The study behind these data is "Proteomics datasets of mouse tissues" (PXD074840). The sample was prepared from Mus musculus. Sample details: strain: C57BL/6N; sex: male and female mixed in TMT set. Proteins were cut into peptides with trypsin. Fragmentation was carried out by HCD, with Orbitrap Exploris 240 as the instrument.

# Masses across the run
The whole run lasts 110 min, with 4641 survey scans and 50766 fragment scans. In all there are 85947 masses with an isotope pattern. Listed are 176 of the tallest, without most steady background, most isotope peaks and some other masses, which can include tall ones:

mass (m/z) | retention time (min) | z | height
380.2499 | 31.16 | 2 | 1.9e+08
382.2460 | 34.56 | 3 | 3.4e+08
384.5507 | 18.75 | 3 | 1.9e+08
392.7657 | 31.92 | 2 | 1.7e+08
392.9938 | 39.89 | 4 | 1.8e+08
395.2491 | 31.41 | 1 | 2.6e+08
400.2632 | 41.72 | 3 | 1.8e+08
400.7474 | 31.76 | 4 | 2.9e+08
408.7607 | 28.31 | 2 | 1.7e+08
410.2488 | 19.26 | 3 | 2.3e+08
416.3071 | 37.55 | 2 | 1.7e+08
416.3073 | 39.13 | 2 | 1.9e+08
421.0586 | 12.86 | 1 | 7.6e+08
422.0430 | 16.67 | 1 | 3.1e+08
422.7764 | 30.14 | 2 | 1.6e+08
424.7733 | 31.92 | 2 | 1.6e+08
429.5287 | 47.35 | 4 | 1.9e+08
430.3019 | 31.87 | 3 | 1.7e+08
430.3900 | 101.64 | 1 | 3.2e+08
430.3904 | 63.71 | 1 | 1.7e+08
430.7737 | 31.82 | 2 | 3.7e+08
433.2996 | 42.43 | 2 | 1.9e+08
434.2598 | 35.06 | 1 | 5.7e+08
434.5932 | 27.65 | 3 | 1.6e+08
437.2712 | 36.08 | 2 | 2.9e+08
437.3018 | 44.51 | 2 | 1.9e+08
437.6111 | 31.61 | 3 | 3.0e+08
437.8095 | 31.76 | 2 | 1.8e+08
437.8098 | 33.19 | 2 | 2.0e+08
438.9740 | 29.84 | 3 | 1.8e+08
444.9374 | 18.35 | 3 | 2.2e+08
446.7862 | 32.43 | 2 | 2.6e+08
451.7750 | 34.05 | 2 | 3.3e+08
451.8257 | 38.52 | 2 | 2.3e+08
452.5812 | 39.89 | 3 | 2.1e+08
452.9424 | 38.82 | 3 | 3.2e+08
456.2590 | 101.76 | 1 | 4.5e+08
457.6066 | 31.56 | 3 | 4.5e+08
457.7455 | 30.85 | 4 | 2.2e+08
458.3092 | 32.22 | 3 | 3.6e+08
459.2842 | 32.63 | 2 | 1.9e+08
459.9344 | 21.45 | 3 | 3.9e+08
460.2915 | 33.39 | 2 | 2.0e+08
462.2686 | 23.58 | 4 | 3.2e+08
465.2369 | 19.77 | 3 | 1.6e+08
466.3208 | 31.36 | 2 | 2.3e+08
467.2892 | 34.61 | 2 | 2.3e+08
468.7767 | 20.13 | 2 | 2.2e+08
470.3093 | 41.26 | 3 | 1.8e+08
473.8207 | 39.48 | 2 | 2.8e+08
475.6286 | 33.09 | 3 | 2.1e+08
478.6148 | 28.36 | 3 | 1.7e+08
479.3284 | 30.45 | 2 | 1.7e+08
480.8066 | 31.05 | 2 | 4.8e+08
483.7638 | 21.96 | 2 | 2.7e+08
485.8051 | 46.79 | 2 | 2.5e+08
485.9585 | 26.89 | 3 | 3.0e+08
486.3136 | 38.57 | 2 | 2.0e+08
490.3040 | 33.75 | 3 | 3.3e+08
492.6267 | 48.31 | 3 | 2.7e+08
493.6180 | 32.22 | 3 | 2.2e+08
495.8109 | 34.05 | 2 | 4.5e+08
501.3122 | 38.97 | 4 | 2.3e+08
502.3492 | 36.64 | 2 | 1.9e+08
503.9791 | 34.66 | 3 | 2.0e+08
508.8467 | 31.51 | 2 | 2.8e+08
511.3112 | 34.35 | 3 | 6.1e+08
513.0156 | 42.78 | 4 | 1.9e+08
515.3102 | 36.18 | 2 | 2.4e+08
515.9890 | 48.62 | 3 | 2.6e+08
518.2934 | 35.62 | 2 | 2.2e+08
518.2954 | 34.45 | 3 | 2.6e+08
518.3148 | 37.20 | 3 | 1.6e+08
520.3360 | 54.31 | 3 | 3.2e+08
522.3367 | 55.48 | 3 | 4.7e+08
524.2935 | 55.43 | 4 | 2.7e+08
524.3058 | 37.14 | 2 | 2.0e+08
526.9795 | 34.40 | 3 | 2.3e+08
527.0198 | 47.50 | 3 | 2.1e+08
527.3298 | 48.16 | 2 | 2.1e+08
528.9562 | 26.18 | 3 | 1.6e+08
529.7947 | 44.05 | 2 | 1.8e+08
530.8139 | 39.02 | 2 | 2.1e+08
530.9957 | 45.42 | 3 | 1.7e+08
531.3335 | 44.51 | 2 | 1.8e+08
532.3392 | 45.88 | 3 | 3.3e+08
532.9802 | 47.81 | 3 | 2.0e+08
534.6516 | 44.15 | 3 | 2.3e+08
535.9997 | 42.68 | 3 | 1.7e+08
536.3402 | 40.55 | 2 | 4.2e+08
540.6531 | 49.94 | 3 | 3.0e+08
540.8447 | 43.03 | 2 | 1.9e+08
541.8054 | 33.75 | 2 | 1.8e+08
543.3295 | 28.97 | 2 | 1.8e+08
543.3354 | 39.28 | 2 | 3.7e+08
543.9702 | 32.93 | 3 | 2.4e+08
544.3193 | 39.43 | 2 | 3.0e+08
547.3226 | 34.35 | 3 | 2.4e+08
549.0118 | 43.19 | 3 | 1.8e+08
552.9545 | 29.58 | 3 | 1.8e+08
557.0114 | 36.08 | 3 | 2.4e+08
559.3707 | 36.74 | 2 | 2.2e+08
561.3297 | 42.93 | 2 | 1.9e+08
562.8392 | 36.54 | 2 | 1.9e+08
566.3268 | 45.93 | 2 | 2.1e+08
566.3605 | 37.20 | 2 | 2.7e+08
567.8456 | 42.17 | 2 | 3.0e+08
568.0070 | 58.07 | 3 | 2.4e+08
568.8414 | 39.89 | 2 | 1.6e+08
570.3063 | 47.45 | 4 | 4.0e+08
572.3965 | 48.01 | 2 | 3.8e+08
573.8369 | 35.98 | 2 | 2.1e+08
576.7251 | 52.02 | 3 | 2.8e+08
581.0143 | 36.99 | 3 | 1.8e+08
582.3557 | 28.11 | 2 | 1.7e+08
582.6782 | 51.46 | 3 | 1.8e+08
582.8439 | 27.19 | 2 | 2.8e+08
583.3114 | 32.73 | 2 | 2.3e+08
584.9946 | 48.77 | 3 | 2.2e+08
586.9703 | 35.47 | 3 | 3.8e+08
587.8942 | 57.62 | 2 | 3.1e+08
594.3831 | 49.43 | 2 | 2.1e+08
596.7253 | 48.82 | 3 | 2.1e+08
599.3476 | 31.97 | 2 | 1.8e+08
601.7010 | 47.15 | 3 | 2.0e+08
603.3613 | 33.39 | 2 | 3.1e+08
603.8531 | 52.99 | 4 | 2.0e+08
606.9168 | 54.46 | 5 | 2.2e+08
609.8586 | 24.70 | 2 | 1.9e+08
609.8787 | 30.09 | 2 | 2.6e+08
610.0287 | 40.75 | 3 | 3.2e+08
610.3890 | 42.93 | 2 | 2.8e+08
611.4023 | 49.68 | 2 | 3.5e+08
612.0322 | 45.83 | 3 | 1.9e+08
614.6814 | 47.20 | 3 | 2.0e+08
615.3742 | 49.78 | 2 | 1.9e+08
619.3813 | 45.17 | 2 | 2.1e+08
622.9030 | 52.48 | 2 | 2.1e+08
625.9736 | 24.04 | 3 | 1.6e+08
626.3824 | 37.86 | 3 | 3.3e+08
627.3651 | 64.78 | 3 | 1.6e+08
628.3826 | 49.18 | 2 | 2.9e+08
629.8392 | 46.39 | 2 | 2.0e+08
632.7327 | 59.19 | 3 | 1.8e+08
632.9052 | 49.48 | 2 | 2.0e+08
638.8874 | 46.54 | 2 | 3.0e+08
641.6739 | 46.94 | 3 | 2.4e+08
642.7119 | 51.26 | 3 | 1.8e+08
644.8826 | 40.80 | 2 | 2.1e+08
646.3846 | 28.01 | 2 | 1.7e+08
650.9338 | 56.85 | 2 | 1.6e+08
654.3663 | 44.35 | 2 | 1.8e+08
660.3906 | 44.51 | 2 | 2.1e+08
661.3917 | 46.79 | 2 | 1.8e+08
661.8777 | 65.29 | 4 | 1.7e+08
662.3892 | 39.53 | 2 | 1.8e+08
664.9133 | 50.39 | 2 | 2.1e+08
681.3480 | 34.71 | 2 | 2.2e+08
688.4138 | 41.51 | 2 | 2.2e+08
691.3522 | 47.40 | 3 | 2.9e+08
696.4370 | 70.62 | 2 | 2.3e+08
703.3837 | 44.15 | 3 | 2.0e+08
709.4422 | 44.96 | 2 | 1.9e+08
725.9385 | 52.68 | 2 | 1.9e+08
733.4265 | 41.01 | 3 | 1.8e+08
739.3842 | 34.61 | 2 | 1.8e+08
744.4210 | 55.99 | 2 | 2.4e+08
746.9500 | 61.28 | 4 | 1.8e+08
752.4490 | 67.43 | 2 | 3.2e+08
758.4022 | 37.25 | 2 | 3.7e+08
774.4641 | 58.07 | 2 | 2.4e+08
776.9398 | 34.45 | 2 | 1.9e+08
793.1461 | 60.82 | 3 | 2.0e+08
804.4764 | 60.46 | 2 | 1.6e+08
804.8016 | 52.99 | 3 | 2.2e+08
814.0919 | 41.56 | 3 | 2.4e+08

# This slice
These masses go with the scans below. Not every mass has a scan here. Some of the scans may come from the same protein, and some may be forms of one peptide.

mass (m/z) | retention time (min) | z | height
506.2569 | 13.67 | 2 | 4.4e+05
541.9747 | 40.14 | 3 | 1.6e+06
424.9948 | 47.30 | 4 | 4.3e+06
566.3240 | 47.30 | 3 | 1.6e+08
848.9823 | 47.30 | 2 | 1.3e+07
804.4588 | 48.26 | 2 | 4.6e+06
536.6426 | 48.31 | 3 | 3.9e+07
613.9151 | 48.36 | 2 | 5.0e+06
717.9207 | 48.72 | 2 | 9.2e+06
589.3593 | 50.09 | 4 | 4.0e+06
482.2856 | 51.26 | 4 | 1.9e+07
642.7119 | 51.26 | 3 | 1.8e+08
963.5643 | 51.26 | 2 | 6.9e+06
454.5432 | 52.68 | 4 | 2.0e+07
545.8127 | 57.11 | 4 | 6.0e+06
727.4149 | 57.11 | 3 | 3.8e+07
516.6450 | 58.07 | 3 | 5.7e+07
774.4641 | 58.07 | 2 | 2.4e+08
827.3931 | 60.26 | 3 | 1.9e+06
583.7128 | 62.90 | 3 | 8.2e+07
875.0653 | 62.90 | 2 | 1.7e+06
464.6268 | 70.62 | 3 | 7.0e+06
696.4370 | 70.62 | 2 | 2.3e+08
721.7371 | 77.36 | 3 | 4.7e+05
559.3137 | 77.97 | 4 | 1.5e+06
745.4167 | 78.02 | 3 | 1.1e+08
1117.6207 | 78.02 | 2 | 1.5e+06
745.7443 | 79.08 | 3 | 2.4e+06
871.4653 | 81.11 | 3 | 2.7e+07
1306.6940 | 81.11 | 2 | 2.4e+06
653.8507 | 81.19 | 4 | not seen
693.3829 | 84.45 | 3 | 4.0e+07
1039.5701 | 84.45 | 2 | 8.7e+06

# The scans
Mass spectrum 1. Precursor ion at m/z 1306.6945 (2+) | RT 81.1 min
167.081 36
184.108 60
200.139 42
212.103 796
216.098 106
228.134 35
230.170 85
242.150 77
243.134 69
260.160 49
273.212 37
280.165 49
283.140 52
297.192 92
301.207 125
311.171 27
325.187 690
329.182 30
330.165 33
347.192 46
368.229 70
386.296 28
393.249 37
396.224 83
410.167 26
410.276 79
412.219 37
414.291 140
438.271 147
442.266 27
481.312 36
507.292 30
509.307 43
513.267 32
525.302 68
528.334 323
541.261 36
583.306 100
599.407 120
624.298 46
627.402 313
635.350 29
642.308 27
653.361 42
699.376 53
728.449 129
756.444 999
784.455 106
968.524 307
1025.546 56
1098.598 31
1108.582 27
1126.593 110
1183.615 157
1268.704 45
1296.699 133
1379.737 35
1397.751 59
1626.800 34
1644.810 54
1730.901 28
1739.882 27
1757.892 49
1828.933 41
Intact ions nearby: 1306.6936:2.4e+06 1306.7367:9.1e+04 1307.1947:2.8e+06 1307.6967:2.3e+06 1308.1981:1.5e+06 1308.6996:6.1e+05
Candidate: (+229.16)-ALNVEPDGTGLTC(+57.02)SLAPNILSQL - 0.99
Source protein: Peroxiredoxin-5, mitochondrial (Prdx5, P99029)
Ions assigned: [(260.160, "y2"), (347.192, "y3"), (784.455, "y7"), (301.207, "b1"), (414.291, "b2"), (528.334, "b3"), (627.402, "b4"), (756.444, "b5"), (968.524, "b7"), (1025.546, "b8"), (1126.593, "b9"), (1183.615, "b10"), (1296.699, "b11"), (1397.751, "b12"), (1644.810, "b14"), (1757.892, "b15"), (1828.933, "b16"), (242.150, "y2-H2O"), (243.134, "y2-NH3"), (329.182, "y3-H2O"), (330.165, "y3-NH3"), (442.266, "y4-H2O"), (1108.582, "b9-H2O"), (1379.737, "b12-H2O"), (1626.800, "b14-H2O"), (1739.882, "b15-H2O"), (273.212, "a1"), (386.296, "a2"), (599.407, "a4"), (728.449, "a5"), (1098.598, "a9"), (1268.704, "a11"), (184.108, "int PN-CO"), (200.139, "int LN-CO"), (212.103, "int PN"), (216.098, "int SQ"), (228.134, "int LN"), (283.140, "int APN"), (325.187, "int PNI"), (396.224, "int LAPN"), (438.271, "int PNIL"), (525.302, "int PNILS"), (541.261, "int PDGTGL"), (653.361, "int PNILSQ"), (230.170, "intact tag")]

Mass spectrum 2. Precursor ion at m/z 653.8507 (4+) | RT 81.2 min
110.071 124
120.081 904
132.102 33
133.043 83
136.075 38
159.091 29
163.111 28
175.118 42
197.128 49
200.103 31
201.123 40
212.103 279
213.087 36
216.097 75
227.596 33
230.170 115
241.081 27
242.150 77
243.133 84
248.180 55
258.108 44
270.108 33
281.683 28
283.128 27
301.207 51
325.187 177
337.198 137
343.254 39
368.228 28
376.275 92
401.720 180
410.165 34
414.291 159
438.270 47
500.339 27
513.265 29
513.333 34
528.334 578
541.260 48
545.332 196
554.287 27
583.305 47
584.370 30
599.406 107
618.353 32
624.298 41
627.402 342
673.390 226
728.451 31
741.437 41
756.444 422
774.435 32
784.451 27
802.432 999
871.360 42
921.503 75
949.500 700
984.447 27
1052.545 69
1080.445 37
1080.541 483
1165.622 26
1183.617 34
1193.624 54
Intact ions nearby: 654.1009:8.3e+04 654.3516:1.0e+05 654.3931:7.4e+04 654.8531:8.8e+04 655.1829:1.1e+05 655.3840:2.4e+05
Same neutral mass as scan 1, at another charge and at about the same time. The peaks in common include that scan's b1, b2, b3, b4, b5, b10 and y7.
Candidate: (+229.16)-ALNVEPDGTGLTC(+57.02)SLAPNILSQL - 0.90
Source protein: Peroxiredoxin-5, mitochondrial (Prdx5, P99029)
Ions assigned: [(132.102, "y1"), (784.451, "y7"), (301.207, "b1"), (414.291, "b2"), (528.334, "b3"), (627.402, "b4"), (756.444, "b5"), (1183.617, "b10"), (242.150, "y2-H2O"), (243.133, "y2-NH3"), (500.339, "a3"), (599.406, "a4"), (728.451, "a5"), (216.097, "int GTG"), (270.108, "int PDG"), (325.187, "int PNI"), (438.270, "int PNIL"), (541.260, "int PDGTGL"), (133.043, "C(cam) immonium"), (230.170, "intact tag")]

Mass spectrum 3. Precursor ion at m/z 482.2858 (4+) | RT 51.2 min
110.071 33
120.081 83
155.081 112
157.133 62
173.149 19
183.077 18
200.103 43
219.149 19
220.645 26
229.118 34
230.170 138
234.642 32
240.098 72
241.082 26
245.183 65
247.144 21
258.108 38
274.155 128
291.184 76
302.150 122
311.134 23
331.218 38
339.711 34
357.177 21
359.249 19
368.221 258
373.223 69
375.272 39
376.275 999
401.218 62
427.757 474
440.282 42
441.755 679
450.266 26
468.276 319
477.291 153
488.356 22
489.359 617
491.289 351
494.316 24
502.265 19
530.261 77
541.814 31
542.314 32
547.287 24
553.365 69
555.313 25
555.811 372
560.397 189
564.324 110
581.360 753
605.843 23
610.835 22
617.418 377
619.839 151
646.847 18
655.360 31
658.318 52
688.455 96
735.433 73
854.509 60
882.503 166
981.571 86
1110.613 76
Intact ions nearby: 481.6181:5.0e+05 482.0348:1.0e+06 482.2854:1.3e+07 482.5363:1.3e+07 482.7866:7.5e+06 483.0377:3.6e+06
Candidate: (+229.16)-THLPGFVEQAGALK(+229.16) - 0.99
Source protein: Peroxiredoxin-5, mitochondrial (Prdx5, P99029)
Ions assigned: [(376.275, "y1"), (489.359, "y2"), (245.183, "y2 2+"), (560.397, "y3"), (617.418, "y4"), (688.455, "y5"), (331.218, "b1"), (468.276, "b2"), (234.642, "b2 2+"), (581.360, "b3"), (291.184, "b3 2+"), (339.711, "b4 2+"), (735.433, "b5"), (368.221, "b5 2+"), (882.503, "b6"), (441.755, "b6 2+"), (981.571, "b7"), (491.289, "b7 2+"), (1110.613, "b8"), (555.811, "b8 2+"), (619.839, "b9 2+"), (655.360, "b10 2+"), (359.249, "y1-NH3"), (450.266, "b2-H2O"), (610.835, "b9-H2O 2+"), (646.847, "b10-NH3 2+"), (440.282, "a2"), (553.365, "a3"), (854.509, "a6"), (155.081, "int PG"), (200.103, "int QA"), (219.149, "int FV-CO"), (229.118, "int VE"), (240.098, "int EQ-H2O"), (247.144, "int FV"), (258.108, "int EQ"), (302.150, "int PGF"), (357.177, "int VEQ"), (401.218, "int PGFV"), (530.261, "int PGFVE"), (658.318, "int PGFVEQ"), (110.071, "H immonium"), (120.081, "F immonium"), (230.170, "intact tag")]

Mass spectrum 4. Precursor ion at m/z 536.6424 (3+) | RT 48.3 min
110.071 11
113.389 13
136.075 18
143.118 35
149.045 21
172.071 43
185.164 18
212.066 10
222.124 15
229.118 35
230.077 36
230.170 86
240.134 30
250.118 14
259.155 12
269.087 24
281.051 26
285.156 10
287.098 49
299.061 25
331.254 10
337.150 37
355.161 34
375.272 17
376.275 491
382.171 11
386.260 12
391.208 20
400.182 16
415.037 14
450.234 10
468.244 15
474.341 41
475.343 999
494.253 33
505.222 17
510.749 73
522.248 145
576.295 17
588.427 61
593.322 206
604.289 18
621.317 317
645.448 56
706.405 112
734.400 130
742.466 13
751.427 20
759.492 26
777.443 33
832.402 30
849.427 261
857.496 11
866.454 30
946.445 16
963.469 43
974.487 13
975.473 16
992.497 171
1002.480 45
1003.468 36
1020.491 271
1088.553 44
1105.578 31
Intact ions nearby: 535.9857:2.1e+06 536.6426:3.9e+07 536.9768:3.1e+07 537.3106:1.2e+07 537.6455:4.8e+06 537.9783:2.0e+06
Candidate: RFSMVIDNGIVK(+229.16) - 0.99
Source protein: Peroxiredoxin-5, mitochondrial (Prdx5, P99029)
Ions assigned: [(376.275, "y1"), (475.343, "y2"), (588.427, "y3"), (645.448, "y4"), (759.492, "y5"), (391.208, "b3"), (522.248, "b4"), (621.317, "b5"), (734.400, "b6"), (849.427, "b7"), (963.469, "b8"), (1020.491, "b9"), (510.749, "b9 2+"), (742.466, "y5-NH3"), (857.496, "y6-NH3"), (505.222, "b4-NH3"), (604.289, "b5-NH3"), (832.402, "b7-NH3"), (946.445, "b8-NH3"), (1002.480, "b9-H2O"), (1003.468, "b9-NH3"), (494.253, "a4"), (593.322, "a5"), (706.405, "a6"), (992.497, "a9"), (172.071, "int NG"), (229.118, "int ID"), (230.077, "int DN"), (285.156, "int NGI"), (287.098, "int DNG"), (400.182, "int IDNG"), (230.170, "intact tag")]

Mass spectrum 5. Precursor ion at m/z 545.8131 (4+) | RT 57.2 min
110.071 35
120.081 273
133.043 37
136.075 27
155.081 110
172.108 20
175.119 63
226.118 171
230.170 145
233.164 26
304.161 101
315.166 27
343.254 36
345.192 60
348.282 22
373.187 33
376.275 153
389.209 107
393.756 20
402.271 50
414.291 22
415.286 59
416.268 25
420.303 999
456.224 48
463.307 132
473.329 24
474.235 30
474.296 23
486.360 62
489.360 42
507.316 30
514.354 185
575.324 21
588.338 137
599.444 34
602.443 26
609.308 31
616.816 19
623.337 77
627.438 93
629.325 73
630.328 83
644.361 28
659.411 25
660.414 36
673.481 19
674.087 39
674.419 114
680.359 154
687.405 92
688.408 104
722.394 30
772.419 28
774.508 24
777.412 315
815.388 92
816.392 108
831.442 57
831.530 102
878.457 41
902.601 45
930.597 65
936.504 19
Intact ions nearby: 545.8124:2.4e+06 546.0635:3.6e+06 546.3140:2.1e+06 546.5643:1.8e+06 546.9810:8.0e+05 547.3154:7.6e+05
Candidate: K(+229.16)GVLFGVPGAFTPGC(+57.02)SK(+229.16) - 0.95 / (+229.16)-KGVLFGVPGAFTPGC(+57.02)SK(+229.16) - 0.05
Source protein: Peroxiredoxin-5, mitochondrial (Prdx5, P99029)
Ions assigned, taking the likeliest candidate: [(376.275, "y1"), (463.307, "y2"), (623.337, "y3"), (680.359, "y4"), (777.412, "y5"), (389.209, "y5 2+"), (878.457, "y6"), (415.286, "b2"), (514.354, "b3"), (627.438, "b4"), (774.508, "b5"), (831.530, "b6"), (416.268, "b6 2+"), (930.597, "b7"), (616.816, "y10-H2O 2+"), (486.360, "a3"), (599.444, "a4"), (902.601, "a7"), (226.118, "int PGA"), (373.187, "int PGAF"), (474.235, "int PGAFT"), (120.081, "F immonium"), (133.043, "C(cam) immonium"), (230.170, "intact tag")]

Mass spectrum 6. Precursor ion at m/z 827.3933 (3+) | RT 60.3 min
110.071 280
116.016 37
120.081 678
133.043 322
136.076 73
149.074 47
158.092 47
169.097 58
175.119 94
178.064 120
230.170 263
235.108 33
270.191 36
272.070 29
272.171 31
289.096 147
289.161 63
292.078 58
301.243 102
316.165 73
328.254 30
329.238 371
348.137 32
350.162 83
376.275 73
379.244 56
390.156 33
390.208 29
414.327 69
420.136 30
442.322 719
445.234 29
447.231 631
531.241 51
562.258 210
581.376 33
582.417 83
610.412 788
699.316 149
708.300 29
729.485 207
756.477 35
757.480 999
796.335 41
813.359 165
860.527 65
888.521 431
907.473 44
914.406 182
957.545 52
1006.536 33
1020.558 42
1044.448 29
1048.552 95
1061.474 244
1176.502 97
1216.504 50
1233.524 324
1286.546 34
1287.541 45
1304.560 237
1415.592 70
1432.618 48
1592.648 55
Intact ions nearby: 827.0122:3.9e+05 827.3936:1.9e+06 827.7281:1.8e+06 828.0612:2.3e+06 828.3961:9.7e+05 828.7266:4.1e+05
Candidate: (+229.16)-VIPAFMC(+57.02)QAGDFTNHN(+0.98)GTGGR - 0.99
Source protein: Peptidyl-prolyl cis-trans isomerase F, mitochondrial (Ppif, Q99KR7)
Ions assigned: [(175.119, "y1"), (289.161, "y3"), (390.208, "y4"), (447.231, "y5"), (562.258, "y6"), (699.316, "y7"), (350.162, "y7 2+"), (813.359, "y8"), (914.406, "y9"), (1061.474, "y10"), (531.241, "y10 2+"), (1176.502, "y11"), (1233.524, "y12"), (1304.560, "y13"), (1432.618, "y14"), (1592.648, "y15"), (329.238, "b1"), (442.322, "b2"), (610.412, "b4"), (757.480, "b5"), (888.521, "b6"), (1048.552, "b7"), (158.092, "y1-NH3"), (796.335, "y8-NH3"), (1044.448, "y10-NH3"), (1216.504, "y12-NH3"), (1286.546, "y13-H2O"), (1287.541, "y13-NH3"), (1415.592, "y14-NH3"), (708.300, "y14-NH3 2+"), (301.243, "a1"), (414.327, "a2"), (582.417, "a4"), (729.485, "a5"), (860.527, "a6"), (1020.558, "a7"), (169.097, "int PA"), (289.096, "int C(+57.02)Q"), (292.078, "int MC(+57.02)"), (316.165, "int PAF"), (420.136, "int MC(+57.02)Q"), (110.071, "H immonium"), (120.081, "F immonium"), (133.043, "C(cam) immonium"), (230.170, "intact tag")]

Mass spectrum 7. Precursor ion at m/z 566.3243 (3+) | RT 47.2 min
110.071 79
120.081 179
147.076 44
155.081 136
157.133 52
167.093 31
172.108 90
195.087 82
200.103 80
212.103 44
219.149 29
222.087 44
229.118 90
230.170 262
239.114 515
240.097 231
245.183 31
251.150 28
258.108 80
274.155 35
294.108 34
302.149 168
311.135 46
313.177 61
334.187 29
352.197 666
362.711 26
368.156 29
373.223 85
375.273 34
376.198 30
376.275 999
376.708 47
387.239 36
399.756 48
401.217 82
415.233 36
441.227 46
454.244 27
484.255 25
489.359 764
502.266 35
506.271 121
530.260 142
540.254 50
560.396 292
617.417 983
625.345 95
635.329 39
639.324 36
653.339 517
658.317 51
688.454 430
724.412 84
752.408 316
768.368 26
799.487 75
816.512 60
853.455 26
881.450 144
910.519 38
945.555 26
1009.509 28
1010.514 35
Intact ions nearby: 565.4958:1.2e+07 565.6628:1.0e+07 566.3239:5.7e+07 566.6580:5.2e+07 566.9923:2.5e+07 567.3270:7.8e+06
Against scan 3, the neutral mass is about 229.16 Da lighter. The peaks in common include scan 3's y1, y2, y2 2+, y3, y4 and y5. Moved by the same mass: scan 3's b2 to 239.114, b3 to 352.197, b5 to 506.271, b6 to 653.339, b7 to 752.408.
Candidate: THLPGFVEQAGALK(+229.16) - 0.99
Source protein: Peroxiredoxin-5, mitochondrial (Prdx5, P99029)
Ions assigned: [(376.275, "y1"), (489.359, "y2"), (245.183, "y2 2+"), (560.396, "y3"), (617.417, "y4"), (688.454, "y5"), (816.512, "y6"), (945.555, "y7"), (239.114, "b2"), (352.197, "b3"), (506.271, "b5"), (653.339, "b6"), (752.408, "b7"), (376.708, "b7 2+"), (881.450, "b8"), (441.227, "b8 2+"), (1009.509, "b9"), (799.487, "y6-NH3"), (334.187, "b3-H2O"), (635.329, "b6-H2O"), (625.345, "a6"), (724.412, "a7"), (853.455, "a8"), (155.081, "int PG"), (172.108, "int QA-CO"), (200.103, "int QA"), (229.118, "int VE"), (240.097, "int EQ-H2O"), (251.150, "int HL"), (258.108, "int EQ"), (302.149, "int PGF"), (401.217, "int PGFV"), (415.233, "int LPGF"), (530.260, "int PGFVE"), (658.317, "int PGFVEQ"), (110.071, "H immonium"), (120.081, "F immonium"), (230.170, "intact tag"), (1010.514, "b9 isotope")]

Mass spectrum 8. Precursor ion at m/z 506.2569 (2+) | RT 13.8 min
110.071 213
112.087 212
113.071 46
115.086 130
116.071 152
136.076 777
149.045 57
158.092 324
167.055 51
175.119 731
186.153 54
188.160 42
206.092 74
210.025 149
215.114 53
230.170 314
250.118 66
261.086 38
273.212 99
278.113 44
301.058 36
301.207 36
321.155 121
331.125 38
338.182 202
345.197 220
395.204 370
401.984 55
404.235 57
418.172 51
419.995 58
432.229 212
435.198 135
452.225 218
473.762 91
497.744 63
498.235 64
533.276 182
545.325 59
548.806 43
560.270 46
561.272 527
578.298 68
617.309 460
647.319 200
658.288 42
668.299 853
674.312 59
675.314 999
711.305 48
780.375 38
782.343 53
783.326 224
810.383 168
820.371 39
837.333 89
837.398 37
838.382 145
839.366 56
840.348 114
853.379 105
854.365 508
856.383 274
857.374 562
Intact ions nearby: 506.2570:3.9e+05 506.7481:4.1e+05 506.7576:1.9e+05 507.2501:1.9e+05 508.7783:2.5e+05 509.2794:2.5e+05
Candidate: (+229.16)-ASNDYGR - 0.90
Source protein: Sodium-dependent neutral amino acid transporter B(0)AT3 (Slc6a18, O88576)
Ions assigned: [(175.119, "y1"), (395.204, "y3"), (711.305, "y6"), (301.207, "b1"), (617.309, "b4"), (780.375, "b5"), (837.398, "b6"), (158.092, "y1-NH3"), (215.114, "y2-NH3"), (820.371, "b6-NH3"), (273.212, "a1"), (497.744, "prec-NH3 2+"), (112.087, "R-NH3 immonium"), (136.076, "Y immonium"), (230.170, "intact tag")]

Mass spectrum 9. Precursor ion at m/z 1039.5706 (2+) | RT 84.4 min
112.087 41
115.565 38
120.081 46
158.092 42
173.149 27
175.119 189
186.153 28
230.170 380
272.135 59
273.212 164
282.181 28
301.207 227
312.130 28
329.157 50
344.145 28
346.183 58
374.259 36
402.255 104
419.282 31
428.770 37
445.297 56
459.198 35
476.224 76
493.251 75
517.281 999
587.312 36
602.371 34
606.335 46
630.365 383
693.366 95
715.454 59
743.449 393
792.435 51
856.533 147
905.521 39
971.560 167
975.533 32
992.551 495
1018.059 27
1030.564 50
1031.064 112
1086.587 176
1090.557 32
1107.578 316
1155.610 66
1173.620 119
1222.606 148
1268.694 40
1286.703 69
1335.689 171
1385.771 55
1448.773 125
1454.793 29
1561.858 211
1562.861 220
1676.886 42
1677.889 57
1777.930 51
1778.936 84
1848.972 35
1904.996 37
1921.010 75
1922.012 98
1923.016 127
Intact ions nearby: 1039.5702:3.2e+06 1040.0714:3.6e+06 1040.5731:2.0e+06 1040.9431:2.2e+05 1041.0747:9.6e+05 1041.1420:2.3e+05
Candidate: (+229.16)-ATDLLLDDSLVSLFGNR - 0.99
Source protein: Peroxiredoxin-5, mitochondrial (Prdx5, P99029)
Ions assigned: [(175.119, "y1"), (346.183, "y3"), (493.251, "y4"), (606.335, "y5"), (693.366, "y6"), (792.435, "y7"), (905.521, "y8"), (992.551, "y9"), (1107.578, "y10"), (1222.606, "y11"), (1335.689, "y12"), (1448.773, "y13"), (1561.858, "y14"), (1676.886, "y15"), (1777.930, "y16"), (301.207, "b1"), (402.255, "b2"), (517.281, "b3"), (630.365, "b4"), (743.449, "b5"), (856.533, "b6"), (971.560, "b7"), (1086.587, "b8"), (1173.620, "b9"), (1286.703, "b10"), (1385.771, "b11"), (158.092, "y1-NH3"), (272.135, "y2-NH3"), (329.157, "y3-NH3"), (476.224, "y4-NH3"), (975.533, "y9-NH3"), (1090.557, "y10-NH3"), (1155.610, "b9-H2O"), (1268.694, "b10-H2O"), (1454.793, "b12-H2O"), (273.212, "a1"), (374.259, "a2"), (602.371, "a4"), (715.454, "a5"), (1030.564, "prec-H2O 2+"), (1031.064, "prec-NH3 2+"), (344.145, "int LDD"), (112.087, "R-NH3 immonium"), (120.081, "F immonium"), (230.170, "intact tag"), (1562.861, "y14 isotope"), (1677.889, "y15 isotope"), (1778.936, "y16 isotope")]

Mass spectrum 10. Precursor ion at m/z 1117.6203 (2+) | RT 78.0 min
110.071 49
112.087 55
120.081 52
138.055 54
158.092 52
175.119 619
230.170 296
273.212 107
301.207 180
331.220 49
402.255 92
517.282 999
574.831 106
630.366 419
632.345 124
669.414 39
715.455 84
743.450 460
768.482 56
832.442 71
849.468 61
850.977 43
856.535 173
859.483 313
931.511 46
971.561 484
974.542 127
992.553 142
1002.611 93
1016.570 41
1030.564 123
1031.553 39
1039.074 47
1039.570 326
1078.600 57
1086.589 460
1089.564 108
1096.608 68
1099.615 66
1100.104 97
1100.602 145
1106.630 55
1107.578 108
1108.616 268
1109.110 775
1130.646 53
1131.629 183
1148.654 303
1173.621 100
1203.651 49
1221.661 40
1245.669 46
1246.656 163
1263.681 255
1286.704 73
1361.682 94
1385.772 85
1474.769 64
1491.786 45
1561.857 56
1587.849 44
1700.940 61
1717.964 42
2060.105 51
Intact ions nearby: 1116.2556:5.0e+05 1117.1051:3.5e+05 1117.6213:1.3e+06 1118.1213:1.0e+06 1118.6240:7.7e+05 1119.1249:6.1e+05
Against scan 9, this peptide measures about 156.10 Da heavier. Recurring here: scan 9's b5, b6, b7, b8, b9, b10, b11 and y1. Shifted by that mass: that scan's y6 to 849.468 (y7 here), y9 to 1148.654 (y10 here), y10 to 1263.681 (y11 here), y12 to 1491.786 (y13 here), y14 to 1717.964 (y15 here).
Candidate: (+229.16)-ATDLLLDDSLVSLFGNRR - 0.99
Source protein: Peroxiredoxin-5, mitochondrial (Prdx5, P99029)
Ions assigned: [(175.119, "y1"), (331.220, "y2"), (849.468, "y7"), (1148.654, "y10"), (574.831, "y10 2+"), (1263.681, "y11"), (632.345, "y11 2+"), (1491.786, "y13"), (1717.964, "y15"), (859.483, "y15 2+"), (301.207, "b1"), (402.255, "b2"), (517.282, "b3"), (630.366, "b4"), (743.450, "b5"), (856.535, "b6"), (971.561, "b7"), (1086.589, "b8"), (1173.621, "b9"), (1286.704, "b10"), (1385.772, "b11"), (1030.564, "b17 2+"), (158.092, "y1-NH3"), (832.442, "y7-NH3"), (931.511, "y8-NH3"), (1130.646, "y10-H2O"), (1131.629, "y10-NH3"), (1245.669, "y11-H2O"), (1246.656, "y11-NH3"), (1361.682, "y12-NH3"), (1474.769, "y13-NH3"), (1587.849, "y14-NH3"), (1700.940, "y15-NH3"), (850.977, "y15-NH3 2+"), (273.212, "a1"), (715.455, "a5"), (1108.616, "prec-H2O 2+"), (1109.110, "prec-NH3 2+"), (112.087, "R-NH3 immonium"), (120.081, "F immonium"), (230.170, "intact tag")]

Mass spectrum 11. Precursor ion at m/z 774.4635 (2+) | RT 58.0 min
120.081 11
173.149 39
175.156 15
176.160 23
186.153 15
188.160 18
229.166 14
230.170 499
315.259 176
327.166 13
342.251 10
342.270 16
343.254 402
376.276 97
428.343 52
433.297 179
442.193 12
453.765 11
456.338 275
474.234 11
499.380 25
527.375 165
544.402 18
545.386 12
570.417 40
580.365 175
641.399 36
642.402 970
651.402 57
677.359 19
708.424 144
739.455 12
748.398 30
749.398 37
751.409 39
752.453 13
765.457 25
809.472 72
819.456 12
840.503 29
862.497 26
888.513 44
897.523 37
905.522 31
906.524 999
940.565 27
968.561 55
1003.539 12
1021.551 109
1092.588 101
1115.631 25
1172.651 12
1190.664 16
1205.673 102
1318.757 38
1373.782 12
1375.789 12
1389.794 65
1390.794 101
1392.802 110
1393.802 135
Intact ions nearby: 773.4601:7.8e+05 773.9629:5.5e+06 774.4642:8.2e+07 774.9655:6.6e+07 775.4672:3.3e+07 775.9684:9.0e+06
Candidate: (+229.16)-LLADPTGAFGK(+229.16) - 0.99
Source protein: Peroxiredoxin-5, mitochondrial (Prdx5, P99029)
Ions assigned: [(376.276, "y1"), (433.297, "y2"), (580.365, "y3"), (651.402, "y4"), (708.424, "y5"), (809.472, "y6"), (906.524, "y7"), (453.765, "y7 2+"), (1021.551, "y8"), (1092.588, "y9"), (1205.673, "y10"), (343.254, "b1"), (456.338, "b2"), (527.375, "b3"), (642.402, "b4"), (739.455, "b5"), (840.503, "b6"), (897.523, "b7"), (968.561, "b8"), (1115.631, "b9"), (1172.651, "b10"), (888.513, "y7-H2O"), (1003.539, "y8-H2O"), (315.259, "a1"), (428.343, "a2"), (499.380, "a3"), (940.565, "a8"), (765.457, "prec-H2O 2+"), (327.166, "int PTGA"), (474.234, "int PTGAF"), (120.081, "F immonium"), (230.170, "intact tag")]

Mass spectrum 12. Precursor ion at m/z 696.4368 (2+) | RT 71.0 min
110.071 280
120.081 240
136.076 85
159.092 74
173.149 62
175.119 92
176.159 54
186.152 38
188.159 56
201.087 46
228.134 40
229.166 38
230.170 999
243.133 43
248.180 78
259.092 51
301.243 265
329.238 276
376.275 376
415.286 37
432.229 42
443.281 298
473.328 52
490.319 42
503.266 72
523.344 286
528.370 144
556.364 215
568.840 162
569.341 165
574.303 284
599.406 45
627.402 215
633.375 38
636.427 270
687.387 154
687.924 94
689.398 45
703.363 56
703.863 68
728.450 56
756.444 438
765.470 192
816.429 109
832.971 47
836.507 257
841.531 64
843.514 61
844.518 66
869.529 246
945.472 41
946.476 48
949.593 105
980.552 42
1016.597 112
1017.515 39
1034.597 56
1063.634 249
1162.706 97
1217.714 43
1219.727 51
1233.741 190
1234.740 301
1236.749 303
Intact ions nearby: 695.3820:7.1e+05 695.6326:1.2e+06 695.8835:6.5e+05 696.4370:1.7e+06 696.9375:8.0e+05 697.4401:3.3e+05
Candidate: (+229.16)-VNLAELFK(+229.16) - 0.99
Source protein: Peroxiredoxin-5, mitochondrial (Prdx5, P99029)
Ions assigned: [(376.275, "y1"), (523.344, "y2"), (636.427, "y3"), (765.470, "y4"), (836.507, "y5"), (949.593, "y6"), (1063.634, "y7"), (329.238, "b1"), (443.281, "b2"), (556.364, "b3"), (627.402, "b4"), (756.444, "b5"), (869.529, "b6"), (1016.597, "b7"), (301.243, "a1"), (415.286, "a2"), (528.370, "a3"), (599.406, "a4"), (728.450, "a5"), (841.531, "a6"), (687.924, "prec-NH3 2+"), (201.087, "int AE"), (228.134, "int NL"), (243.133, "int EL"), (120.081, "F immonium"), (230.170, "intact tag")]

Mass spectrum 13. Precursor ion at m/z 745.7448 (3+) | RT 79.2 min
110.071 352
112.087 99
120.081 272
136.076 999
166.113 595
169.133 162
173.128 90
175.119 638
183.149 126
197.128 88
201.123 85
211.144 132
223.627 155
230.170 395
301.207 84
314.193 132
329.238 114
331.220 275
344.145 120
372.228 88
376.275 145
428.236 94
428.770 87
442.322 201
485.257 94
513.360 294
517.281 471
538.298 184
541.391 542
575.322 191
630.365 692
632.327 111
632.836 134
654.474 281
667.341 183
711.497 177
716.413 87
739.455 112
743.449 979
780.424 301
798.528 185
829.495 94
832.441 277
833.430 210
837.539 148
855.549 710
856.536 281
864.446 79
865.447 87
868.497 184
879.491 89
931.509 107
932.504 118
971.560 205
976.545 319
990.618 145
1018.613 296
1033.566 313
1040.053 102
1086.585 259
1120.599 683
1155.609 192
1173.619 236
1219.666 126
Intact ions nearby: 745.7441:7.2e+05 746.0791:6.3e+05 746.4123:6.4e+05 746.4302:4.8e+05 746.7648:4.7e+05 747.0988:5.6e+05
Compared with scan 10, this peptide measures about 0.99 Da heavier. Recurring here: scan 10's b4, b5, b6, b7, b8, b9, y1 and y2. Moved by the same mass, divided by the ion's charge: that scan's y10 2+ to 575.322, y11 2+ to 632.836.
Candidate: (+229.16)-ATDLLLDDSLVSLFGN(+0.98)RR - 0.55
Source protein: Peroxiredoxin-5, mitochondrial (Prdx5, P99029), if the peptide is right
Ions assigned: [(175.119, "y1"), (331.220, "y2"), (166.113, "y2 2+"), (223.627, "y3 2+"), (575.322, "y10 2+"), (632.836, "y11 2+"), (301.207, "b1"), (517.281, "b3"), (630.365, "b4"), (743.449, "b5"), (856.536, "b6"), (971.560, "b7"), (1086.585, "b8"), (1173.619, "b9"), (314.193, "y2-NH3"), (428.236, "y3-H2O"), (485.257, "y4-H2O"), (832.441, "y7-H2O"), (833.430, "y7-NH3"), (931.509, "y8-H2O"), (1155.609, "b9-H2O"), (173.128, "int SL-CO"), (201.123, "int SL"), (344.145, "int LDD"), (112.087, "R-NH3 immonium"), (120.081, "F immonium"), (230.170, "intact tag")]

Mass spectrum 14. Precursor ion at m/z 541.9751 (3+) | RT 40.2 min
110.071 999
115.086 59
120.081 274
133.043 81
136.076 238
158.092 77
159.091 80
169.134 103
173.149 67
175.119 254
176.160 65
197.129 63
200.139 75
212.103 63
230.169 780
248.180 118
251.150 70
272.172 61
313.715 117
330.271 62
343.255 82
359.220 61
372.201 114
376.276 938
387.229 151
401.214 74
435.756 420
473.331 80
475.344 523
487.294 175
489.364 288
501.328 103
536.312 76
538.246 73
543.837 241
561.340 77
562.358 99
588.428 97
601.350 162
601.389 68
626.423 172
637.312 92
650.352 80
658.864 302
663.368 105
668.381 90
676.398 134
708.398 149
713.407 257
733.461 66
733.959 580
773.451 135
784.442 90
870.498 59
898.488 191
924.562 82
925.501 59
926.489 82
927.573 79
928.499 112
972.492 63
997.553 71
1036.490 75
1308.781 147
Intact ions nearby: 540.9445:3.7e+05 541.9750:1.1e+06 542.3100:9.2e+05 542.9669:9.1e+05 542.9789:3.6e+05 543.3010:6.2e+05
Compared with scan 4, this peptide measures about 16.00 Da heavier. The peaks in common include that scan's y1, y2 and y3. Shifted by that mass: that scan's b4 to 538.246, b5 to 637.312, b9 to 1036.490.
Candidate: RFSM(+15.99)VIDNGIVK(+229.16) - 0.60
Source protein: Peroxiredoxin-5, mitochondrial (Prdx5, P99029), if the peptide is right
Ions assigned: [(376.276, "y1"), (475.344, "y2"), (588.428, "y3"), (543.837, "y8 2+"), (538.246, "b4"), (637.312, "b5"), (1036.490, "b9"), (972.492, "b9-CH4SO"), (120.081, "F immonium"), (230.169, "intact tag")]

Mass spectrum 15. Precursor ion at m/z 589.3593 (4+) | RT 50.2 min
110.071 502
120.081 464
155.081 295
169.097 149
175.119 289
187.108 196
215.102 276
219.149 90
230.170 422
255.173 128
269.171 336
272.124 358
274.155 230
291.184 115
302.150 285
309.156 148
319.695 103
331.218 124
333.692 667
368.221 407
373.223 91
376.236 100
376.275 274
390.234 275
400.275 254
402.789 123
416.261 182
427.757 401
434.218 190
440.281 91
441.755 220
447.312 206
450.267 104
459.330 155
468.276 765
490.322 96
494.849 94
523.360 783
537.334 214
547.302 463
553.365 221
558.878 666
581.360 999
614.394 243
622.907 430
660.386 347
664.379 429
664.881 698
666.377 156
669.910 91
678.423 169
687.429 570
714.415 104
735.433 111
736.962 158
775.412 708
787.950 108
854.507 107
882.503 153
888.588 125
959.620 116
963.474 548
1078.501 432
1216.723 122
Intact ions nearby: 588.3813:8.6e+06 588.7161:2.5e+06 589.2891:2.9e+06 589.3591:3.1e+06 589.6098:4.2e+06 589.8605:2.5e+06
Compared with scan 3, the neutral mass is about 428.29 Da heavier. Shared peaks include scan 3's b2, b3, b3 2+, b5, b5 2+, b6, b6 2+ and y1. Shifted by that mass, divided by the ion's charge: scan 3's y2 2+ to 459.330 (y4 2+ here).
Candidate: (+229.16)-THLPGFVEQAGALK(+229.16)AK(+229.16) - 0.99
Source protein: Peroxiredoxin-5, mitochondrial (Prdx5, P99029)
Ions assigned: [(376.275, "y1"), (447.312, "y2"), (402.789, "y3 2+"), (459.330, "y4 2+"), (494.849, "y5 2+"), (523.360, "y6 2+"), (558.878, "y7 2+"), (622.907, "y8 2+"), (687.429, "y9 2+"), (736.962, "y10 2+"), (331.218, "b1"), (468.276, "b2"), (581.360, "b3"), (291.184, "b3 2+"), (735.433, "b5"), (368.221, "b5 2+"), (882.503, "b6"), (441.755, "b6 2+"), (660.386, "b15 3+"), (614.394, "y8-NH3 2+"), (450.267, "b2-H2O"), (440.281, "a2"), (553.365, "a3"), (854.507, "a6"), (155.081, "int PG"), (302.150, "int PGF"), (110.071, "H immonium"), (120.081, "F immonium"), (230.170, "intact tag")]

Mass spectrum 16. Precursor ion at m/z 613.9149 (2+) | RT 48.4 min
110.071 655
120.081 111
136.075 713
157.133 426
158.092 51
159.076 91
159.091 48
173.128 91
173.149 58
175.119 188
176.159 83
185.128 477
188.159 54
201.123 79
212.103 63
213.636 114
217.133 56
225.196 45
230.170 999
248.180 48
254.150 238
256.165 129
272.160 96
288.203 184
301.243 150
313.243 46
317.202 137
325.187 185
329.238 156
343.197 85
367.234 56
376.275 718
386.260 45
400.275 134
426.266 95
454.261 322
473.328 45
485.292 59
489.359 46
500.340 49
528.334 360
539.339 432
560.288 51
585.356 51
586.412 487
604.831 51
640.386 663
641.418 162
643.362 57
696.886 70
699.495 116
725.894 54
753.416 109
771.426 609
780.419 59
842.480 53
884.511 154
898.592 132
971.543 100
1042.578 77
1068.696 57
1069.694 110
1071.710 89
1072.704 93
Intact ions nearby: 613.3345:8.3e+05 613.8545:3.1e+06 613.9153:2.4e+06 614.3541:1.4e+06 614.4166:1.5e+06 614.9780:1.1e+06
Candidate: (+229.16)-VAQLPLK(+229.16) - 0.99
Source protein: Sodium-dependent neutral amino acid transporter B(0)AT3 (Slc6a18, O88576)
Ions assigned: [(376.275, "y1"), (489.359, "y2"), (586.412, "y3"), (699.495, "y4"), (898.592, "y6"), (329.238, "b1"), (400.275, "b2"), (528.334, "b3"), (641.418, "b4"), (301.243, "a1"), (500.340, "a3"), (230.170, "intact tag")]

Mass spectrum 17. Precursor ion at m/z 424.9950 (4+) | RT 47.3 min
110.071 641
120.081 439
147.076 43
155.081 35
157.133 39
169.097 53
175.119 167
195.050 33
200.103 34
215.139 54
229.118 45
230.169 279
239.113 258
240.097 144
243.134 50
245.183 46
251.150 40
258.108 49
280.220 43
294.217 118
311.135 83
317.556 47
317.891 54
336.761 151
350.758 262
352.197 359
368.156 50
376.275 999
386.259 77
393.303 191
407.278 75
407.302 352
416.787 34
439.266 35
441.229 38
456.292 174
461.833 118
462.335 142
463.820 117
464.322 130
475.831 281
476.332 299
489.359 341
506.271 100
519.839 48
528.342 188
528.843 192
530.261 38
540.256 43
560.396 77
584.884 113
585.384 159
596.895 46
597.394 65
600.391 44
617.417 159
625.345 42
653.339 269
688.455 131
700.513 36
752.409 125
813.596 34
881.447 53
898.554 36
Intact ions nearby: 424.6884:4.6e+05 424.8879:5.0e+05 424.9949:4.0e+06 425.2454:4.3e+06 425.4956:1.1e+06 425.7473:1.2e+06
The same neutral mass as scan 7, in a different charge state and at about the same time. Shared peaks include scan 7's b8, b8 2+, y1, y2, y2 2+, y3, y4 and y5.
Candidate: THLPGFVEQAGALK(+229.16) - 0.99
Source protein: Peroxiredoxin-5, mitochondrial (Prdx5, P99029)
Ions assigned: [(376.275, "y1"), (489.359, "y2"), (245.183, "y2 2+"), (560.396, "y3"), (617.417, "y4"), (688.455, "y5"), (239.113, "b2"), (352.197, "b3"), (506.271, "b5"), (653.339, "b6"), (752.409, "b7"), (881.447, "b8"), (441.229, "b8 2+"), (600.391, "y4-NH3"), (625.345, "a6"), (155.081, "int PG"), (200.103, "int QA"), (229.118, "int VE"), (240.097, "int EQ-H2O"), (251.150, "int HL"), (258.108, "int EQ"), (530.261, "int PGFVE"), (110.071, "H immonium"), (120.081, "F immonium"), (230.169, "intact tag")]

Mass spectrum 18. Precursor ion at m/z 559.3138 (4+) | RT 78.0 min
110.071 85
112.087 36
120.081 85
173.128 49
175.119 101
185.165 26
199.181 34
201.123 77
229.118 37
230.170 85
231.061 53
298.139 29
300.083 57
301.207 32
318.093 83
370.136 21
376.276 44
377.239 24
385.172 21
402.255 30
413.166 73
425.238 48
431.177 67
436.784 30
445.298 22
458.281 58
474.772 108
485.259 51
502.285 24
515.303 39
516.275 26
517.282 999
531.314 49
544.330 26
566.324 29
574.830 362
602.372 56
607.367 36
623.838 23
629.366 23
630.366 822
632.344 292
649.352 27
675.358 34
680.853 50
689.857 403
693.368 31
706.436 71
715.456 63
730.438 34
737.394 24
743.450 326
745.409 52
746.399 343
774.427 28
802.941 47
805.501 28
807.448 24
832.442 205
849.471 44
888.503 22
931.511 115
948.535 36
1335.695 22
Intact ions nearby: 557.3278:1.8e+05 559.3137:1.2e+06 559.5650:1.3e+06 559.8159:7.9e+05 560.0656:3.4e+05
Same neutral mass as scan 10, at another charge and at about the same time. The peaks in common include that scan's b2, b3, b4, b5, y1, y7, y10 2+ and y11 2+.
Candidate: (+229.16)-ATDLLLDDSLVSLFGNRR - 0.99
Source protein: Peroxiredoxin-5, mitochondrial (Prdx5, P99029)
Ions assigned: [(175.119, "y1"), (502.285, "y4"), (649.352, "y5"), (849.471, "y7"), (425.238, "y7 2+"), (948.535, "y8"), (474.772, "y8 2+"), (531.314, "y9 2+"), (574.830, "y10 2+"), (632.344, "y11 2+"), (689.857, "y12 2+"), (746.399, "y13 2+"), (802.941, "y14 2+"), (301.207, "b1"), (402.255, "b2"), (517.282, "b3"), (630.366, "b4"), (743.450, "b5"), (485.259, "y4-NH3"), (745.409, "y6-NH3"), (832.442, "y7-NH3"), (931.511, "y8-NH3"), (680.853, "y12-H2O 2+"), (737.394, "y13-H2O 2+"), (602.372, "a4"), (715.456, "a5"), (173.128, "int SL-CO"), (201.123, "int SL"), (229.118, "int DL"), (231.061, "int DD"), (300.083, "int DDS-H2O"), (318.093, "int DDS"), (431.177, "int LDDS"), (112.087, "R-NH3 immonium"), (120.081, "F immonium"), (230.170, "intact tag")]

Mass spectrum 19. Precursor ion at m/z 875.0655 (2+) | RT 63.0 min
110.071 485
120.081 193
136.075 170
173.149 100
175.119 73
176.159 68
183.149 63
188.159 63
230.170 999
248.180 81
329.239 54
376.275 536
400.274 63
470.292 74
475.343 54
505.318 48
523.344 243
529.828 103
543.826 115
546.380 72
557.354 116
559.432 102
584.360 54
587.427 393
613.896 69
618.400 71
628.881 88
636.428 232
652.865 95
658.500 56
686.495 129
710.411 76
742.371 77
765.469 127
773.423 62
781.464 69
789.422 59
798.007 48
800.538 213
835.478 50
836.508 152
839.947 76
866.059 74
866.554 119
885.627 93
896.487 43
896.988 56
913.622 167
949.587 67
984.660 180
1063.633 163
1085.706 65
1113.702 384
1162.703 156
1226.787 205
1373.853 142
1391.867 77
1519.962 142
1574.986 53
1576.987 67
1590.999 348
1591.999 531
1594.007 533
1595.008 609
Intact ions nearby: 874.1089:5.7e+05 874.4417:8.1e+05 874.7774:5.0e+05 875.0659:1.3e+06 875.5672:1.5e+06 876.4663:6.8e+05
Relative to scan 12, this peptide measures about 357.26 Da heavier. Recurring here: scan 12's y1, y2, y3, y4, y5, y6 and y7. Moved by the same mass: scan 12's b1 to 686.495 (b2 here), b2 to 800.538 (b3 here), b3 to 913.622 (b4 here), b4 to 984.660 (b5 here), b5 to 1113.702 (b6 here).
Candidate: (+229.16)-K(+229.16)VNLAELFK(+229.16) - 0.99
Source protein: Peroxiredoxin-5, mitochondrial (Prdx5, P99029)
Ions assigned: [(376.275, "y1"), (523.344, "y2"), (636.428, "y3"), (765.469, "y4"), (836.508, "y5"), (949.587, "y6"), (1063.633, "y7"), (1162.703, "y8"), (587.427, "b1"), (686.495, "b2"), (800.538, "b3"), (913.622, "b4"), (984.660, "b5"), (1113.702, "b6"), (557.354, "b6 2+"), (1226.787, "b7"), (613.896, "b7 2+"), (1373.853, "b8"), (559.432, "a1"), (658.500, "a2"), (885.627, "a4"), (1085.706, "a6"), (866.059, "prec-H2O 2+"), (866.554, "prec-NH3 2+"), (120.081, "F immonium"), (230.170, "intact tag")]

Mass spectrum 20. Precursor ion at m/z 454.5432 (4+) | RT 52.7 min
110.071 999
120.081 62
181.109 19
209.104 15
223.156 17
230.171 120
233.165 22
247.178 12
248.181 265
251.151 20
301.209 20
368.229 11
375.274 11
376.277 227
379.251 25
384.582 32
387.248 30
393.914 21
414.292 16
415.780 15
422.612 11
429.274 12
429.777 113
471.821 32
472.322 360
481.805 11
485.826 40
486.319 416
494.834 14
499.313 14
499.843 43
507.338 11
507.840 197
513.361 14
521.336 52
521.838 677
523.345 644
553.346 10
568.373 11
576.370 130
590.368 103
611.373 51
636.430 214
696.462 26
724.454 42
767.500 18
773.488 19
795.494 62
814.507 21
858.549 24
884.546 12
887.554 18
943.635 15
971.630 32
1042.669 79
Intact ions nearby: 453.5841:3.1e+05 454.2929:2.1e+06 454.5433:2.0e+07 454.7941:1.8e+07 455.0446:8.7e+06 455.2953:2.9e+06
Candidate: (+229.16)-LTCRILLHLFK(+229.16) - 0.30
Source protein: Mediator of RNA polymerase II transcription subunit 12 (Med12, A2AGH6), if the peptide is right
Ions assigned: [(376.277, "y1"), (523.345, "y2"), (636.430, "y3"), (773.488, "y4"), (387.248, "y4 2+"), (1042.669, "b7"), (521.838, "b7 2+"), (590.368, "b8 2+"), (393.914, "b8 3+"), (223.156, "int LH-CO"), (251.151, "int LH"), (110.071, "H immonium"), (120.081, "F immonium"), (230.171, "intact tag")]

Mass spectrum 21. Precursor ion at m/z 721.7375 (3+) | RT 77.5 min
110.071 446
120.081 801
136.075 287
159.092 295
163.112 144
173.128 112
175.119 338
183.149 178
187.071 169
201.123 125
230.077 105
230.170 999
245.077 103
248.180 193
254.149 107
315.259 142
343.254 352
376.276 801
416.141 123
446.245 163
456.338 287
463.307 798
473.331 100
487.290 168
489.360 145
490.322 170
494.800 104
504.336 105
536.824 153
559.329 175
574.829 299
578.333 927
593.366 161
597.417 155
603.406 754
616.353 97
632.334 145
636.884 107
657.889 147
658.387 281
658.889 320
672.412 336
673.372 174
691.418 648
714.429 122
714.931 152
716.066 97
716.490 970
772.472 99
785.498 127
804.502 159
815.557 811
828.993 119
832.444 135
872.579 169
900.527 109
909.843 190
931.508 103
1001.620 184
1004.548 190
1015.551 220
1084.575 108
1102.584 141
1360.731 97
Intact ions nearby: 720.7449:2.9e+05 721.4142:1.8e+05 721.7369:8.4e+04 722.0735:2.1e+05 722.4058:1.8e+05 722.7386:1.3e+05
Compared with scan 10, this peptide measures about 71.04 Da lighter. Shared peaks include that scan's y1 and y10 2+. Shifted by that mass: that scan's b3 to 446.245 (b2 here), b4 to 559.329 (b3 here), b5 to 672.412 (b4 here), b6 to 785.498 (b5 here), b7 to 900.527 (b6 here).
Candidate: (+229.16)-TDLLLDDSLVSLFGNRR - 0.99
Source protein: Peroxiredoxin-5, mitochondrial (Prdx5, P99029)
Ions assigned: [(175.119, "y1"), (574.829, "y10 2+"), (446.245, "b2"), (559.329, "b3"), (672.412, "b4"), (785.498, "b5"), (900.527, "b6"), (1015.551, "b7"), (1102.584, "b8"), (832.444, "y7-NH3"), (931.508, "y8-NH3"), (1084.575, "b8-H2O"), (716.066, "prec-NH3 3+"), (120.081, "F immonium"), (230.170, "intact tag")]

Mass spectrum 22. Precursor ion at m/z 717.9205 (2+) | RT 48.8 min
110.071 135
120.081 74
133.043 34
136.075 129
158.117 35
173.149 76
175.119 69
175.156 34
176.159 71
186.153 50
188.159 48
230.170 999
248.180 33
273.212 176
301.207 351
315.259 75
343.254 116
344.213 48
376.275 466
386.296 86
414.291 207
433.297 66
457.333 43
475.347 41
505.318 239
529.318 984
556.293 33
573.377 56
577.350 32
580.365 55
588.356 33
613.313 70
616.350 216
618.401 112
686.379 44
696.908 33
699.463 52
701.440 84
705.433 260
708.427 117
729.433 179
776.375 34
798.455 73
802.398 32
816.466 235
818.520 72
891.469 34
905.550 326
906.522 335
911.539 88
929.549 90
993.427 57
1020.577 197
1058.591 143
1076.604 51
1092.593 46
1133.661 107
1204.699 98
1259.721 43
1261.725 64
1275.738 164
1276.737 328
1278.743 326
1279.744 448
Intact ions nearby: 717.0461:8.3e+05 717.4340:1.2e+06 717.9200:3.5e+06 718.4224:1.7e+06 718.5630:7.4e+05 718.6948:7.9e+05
Relative to scan 11, the neutral mass is about 113.09 Da lighter. Recurring here: scan 11's b1, y1, y2, y3, y5, y7 and y9. Moved by the same mass: that scan's b3 to 414.291 (b2 here), b4 to 529.318 (b3 here).
Candidate: (+229.16)-LADPTGAFGK(+229.16) - 0.99
Source protein: Peroxiredoxin-5, mitochondrial (Prdx5, P99029)
Ions assigned: [(376.275, "y1"), (433.297, "y2"), (580.365, "y3"), (708.427, "y5"), (906.522, "y7"), (1092.593, "y9"), (343.254, "b1"), (414.291, "b2"), (529.318, "b3"), (315.259, "a1"), (386.296, "a2"), (120.081, "F immonium"), (230.170, "intact tag")]

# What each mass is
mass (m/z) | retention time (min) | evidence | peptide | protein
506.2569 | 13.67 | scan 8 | (+229.16)-ASNDYGR | Slc6a18
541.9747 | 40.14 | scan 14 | RFSM(+15.99)VIDNGIVK(+229.16) (uncertain) | Prdx5, if the peptide is right
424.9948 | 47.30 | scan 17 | THLPGFVEQAGALK(+229.16) | Prdx5
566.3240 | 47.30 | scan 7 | THLPGFVEQAGALK(+229.16) | Prdx5
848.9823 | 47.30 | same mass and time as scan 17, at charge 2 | THLPGFVEQAGALK(+229.16) | Prdx5
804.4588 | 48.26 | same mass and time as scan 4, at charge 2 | RFSMVIDNGIVK(+229.16) | Prdx5
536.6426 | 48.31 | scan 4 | RFSMVIDNGIVK(+229.16) | Prdx5
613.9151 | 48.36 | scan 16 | (+229.16)-VAQLPLK(+229.16) | Slc6a18
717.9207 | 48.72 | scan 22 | (+229.16)-LADPTGAFGK(+229.16) | Prdx5
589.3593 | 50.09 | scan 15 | (+229.16)-THLPGFVEQAGALK(+229.16)AK(+229.16) | Prdx5
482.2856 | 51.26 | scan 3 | (+229.16)-THLPGFVEQAGALK(+229.16) | Prdx5
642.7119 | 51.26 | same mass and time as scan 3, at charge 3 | (+229.16)-THLPGFVEQAGALK(+229.16) | Prdx5
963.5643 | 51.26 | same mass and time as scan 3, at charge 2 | (+229.16)-THLPGFVEQAGALK(+229.16) | Prdx5
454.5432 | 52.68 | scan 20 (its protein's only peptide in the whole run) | (+229.16)-LTCRILLHLFK(+229.16) (only a guess) | Med12, if the peptide is right (rests on one peptide)
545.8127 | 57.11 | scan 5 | K(+229.16)GVLFGVPGAFTPGC(+57.02)SK(+229.16) (site uncertain) | Prdx5
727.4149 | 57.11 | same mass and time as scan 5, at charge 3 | K(+229.16)GVLFGVPGAFTPGC(+57.02)SK(+229.16) (site uncertain) | Prdx5
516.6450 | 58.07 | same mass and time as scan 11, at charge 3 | (+229.16)-LLADPTGAFGK(+229.16) | Prdx5
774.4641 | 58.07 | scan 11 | (+229.16)-LLADPTGAFGK(+229.16) | Prdx5
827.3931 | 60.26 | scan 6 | (+229.16)-VIPAFMC(+57.02)QAGDFTNHN(+0.98)GTGGR | Ppif
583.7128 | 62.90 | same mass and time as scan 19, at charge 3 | (+229.16)-K(+229.16)VNLAELFK(+229.16) | Prdx5
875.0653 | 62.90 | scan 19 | (+229.16)-K(+229.16)VNLAELFK(+229.16) | Prdx5
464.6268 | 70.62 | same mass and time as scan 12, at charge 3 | (+229.16)-VNLAELFK(+229.16) | Prdx5
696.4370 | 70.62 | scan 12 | (+229.16)-VNLAELFK(+229.16) | Prdx5
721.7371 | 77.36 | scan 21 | (+229.16)-TDLLLDDSLVSLFGNRR | Prdx5
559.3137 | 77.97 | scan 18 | (+229.16)-ATDLLLDDSLVSLFGNRR | Prdx5
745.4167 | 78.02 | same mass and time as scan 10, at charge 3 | (+229.16)-ATDLLLDDSLVSLFGNRR | Prdx5
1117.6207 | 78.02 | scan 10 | (+229.16)-ATDLLLDDSLVSLFGNRR | Prdx5
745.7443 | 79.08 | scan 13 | (+229.16)-ATDLLLDDSLVSLFGN(+0.98)RR (uncertain) | Prdx5, if the peptide is right
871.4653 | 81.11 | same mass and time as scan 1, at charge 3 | (+229.16)-ALNVEPDGTGLTC(+57.02)SLAPNILSQL | Prdx5
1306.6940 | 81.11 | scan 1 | (+229.16)-ALNVEPDGTGLTC(+57.02)SLAPNILSQL | Prdx5
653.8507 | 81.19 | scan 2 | (+229.16)-ALNVEPDGTGLTC(+57.02)SLAPNILSQL | Prdx5
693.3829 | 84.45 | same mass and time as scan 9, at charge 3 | (+229.16)-ATDLLLDDSLVSLFGNR | Prdx5
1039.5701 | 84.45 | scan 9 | (+229.16)-ATDLLLDDSLVSLFGNR | Prdx5

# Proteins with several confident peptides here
- Scans 1, 2, 3, 4, 5, 7, 9, 10, 11, 12, 15, 17, 18, 19, 21 and 22: 12 peptides of Peroxiredoxin-5, mitochondrial (Prdx5, P99029). These scans cover residues 71-79, 82-114, 145-173 and 176-210 of its 210 residues. Scans 13 and 14 may belong here too.
- Scans 8 and 16: 2 peptides of Sodium-dependent neutral amino acid transporter B(0)AT3 (Slc6a18, O88576). These scans cover residues 314-320 and 360-366 of its 615 residues.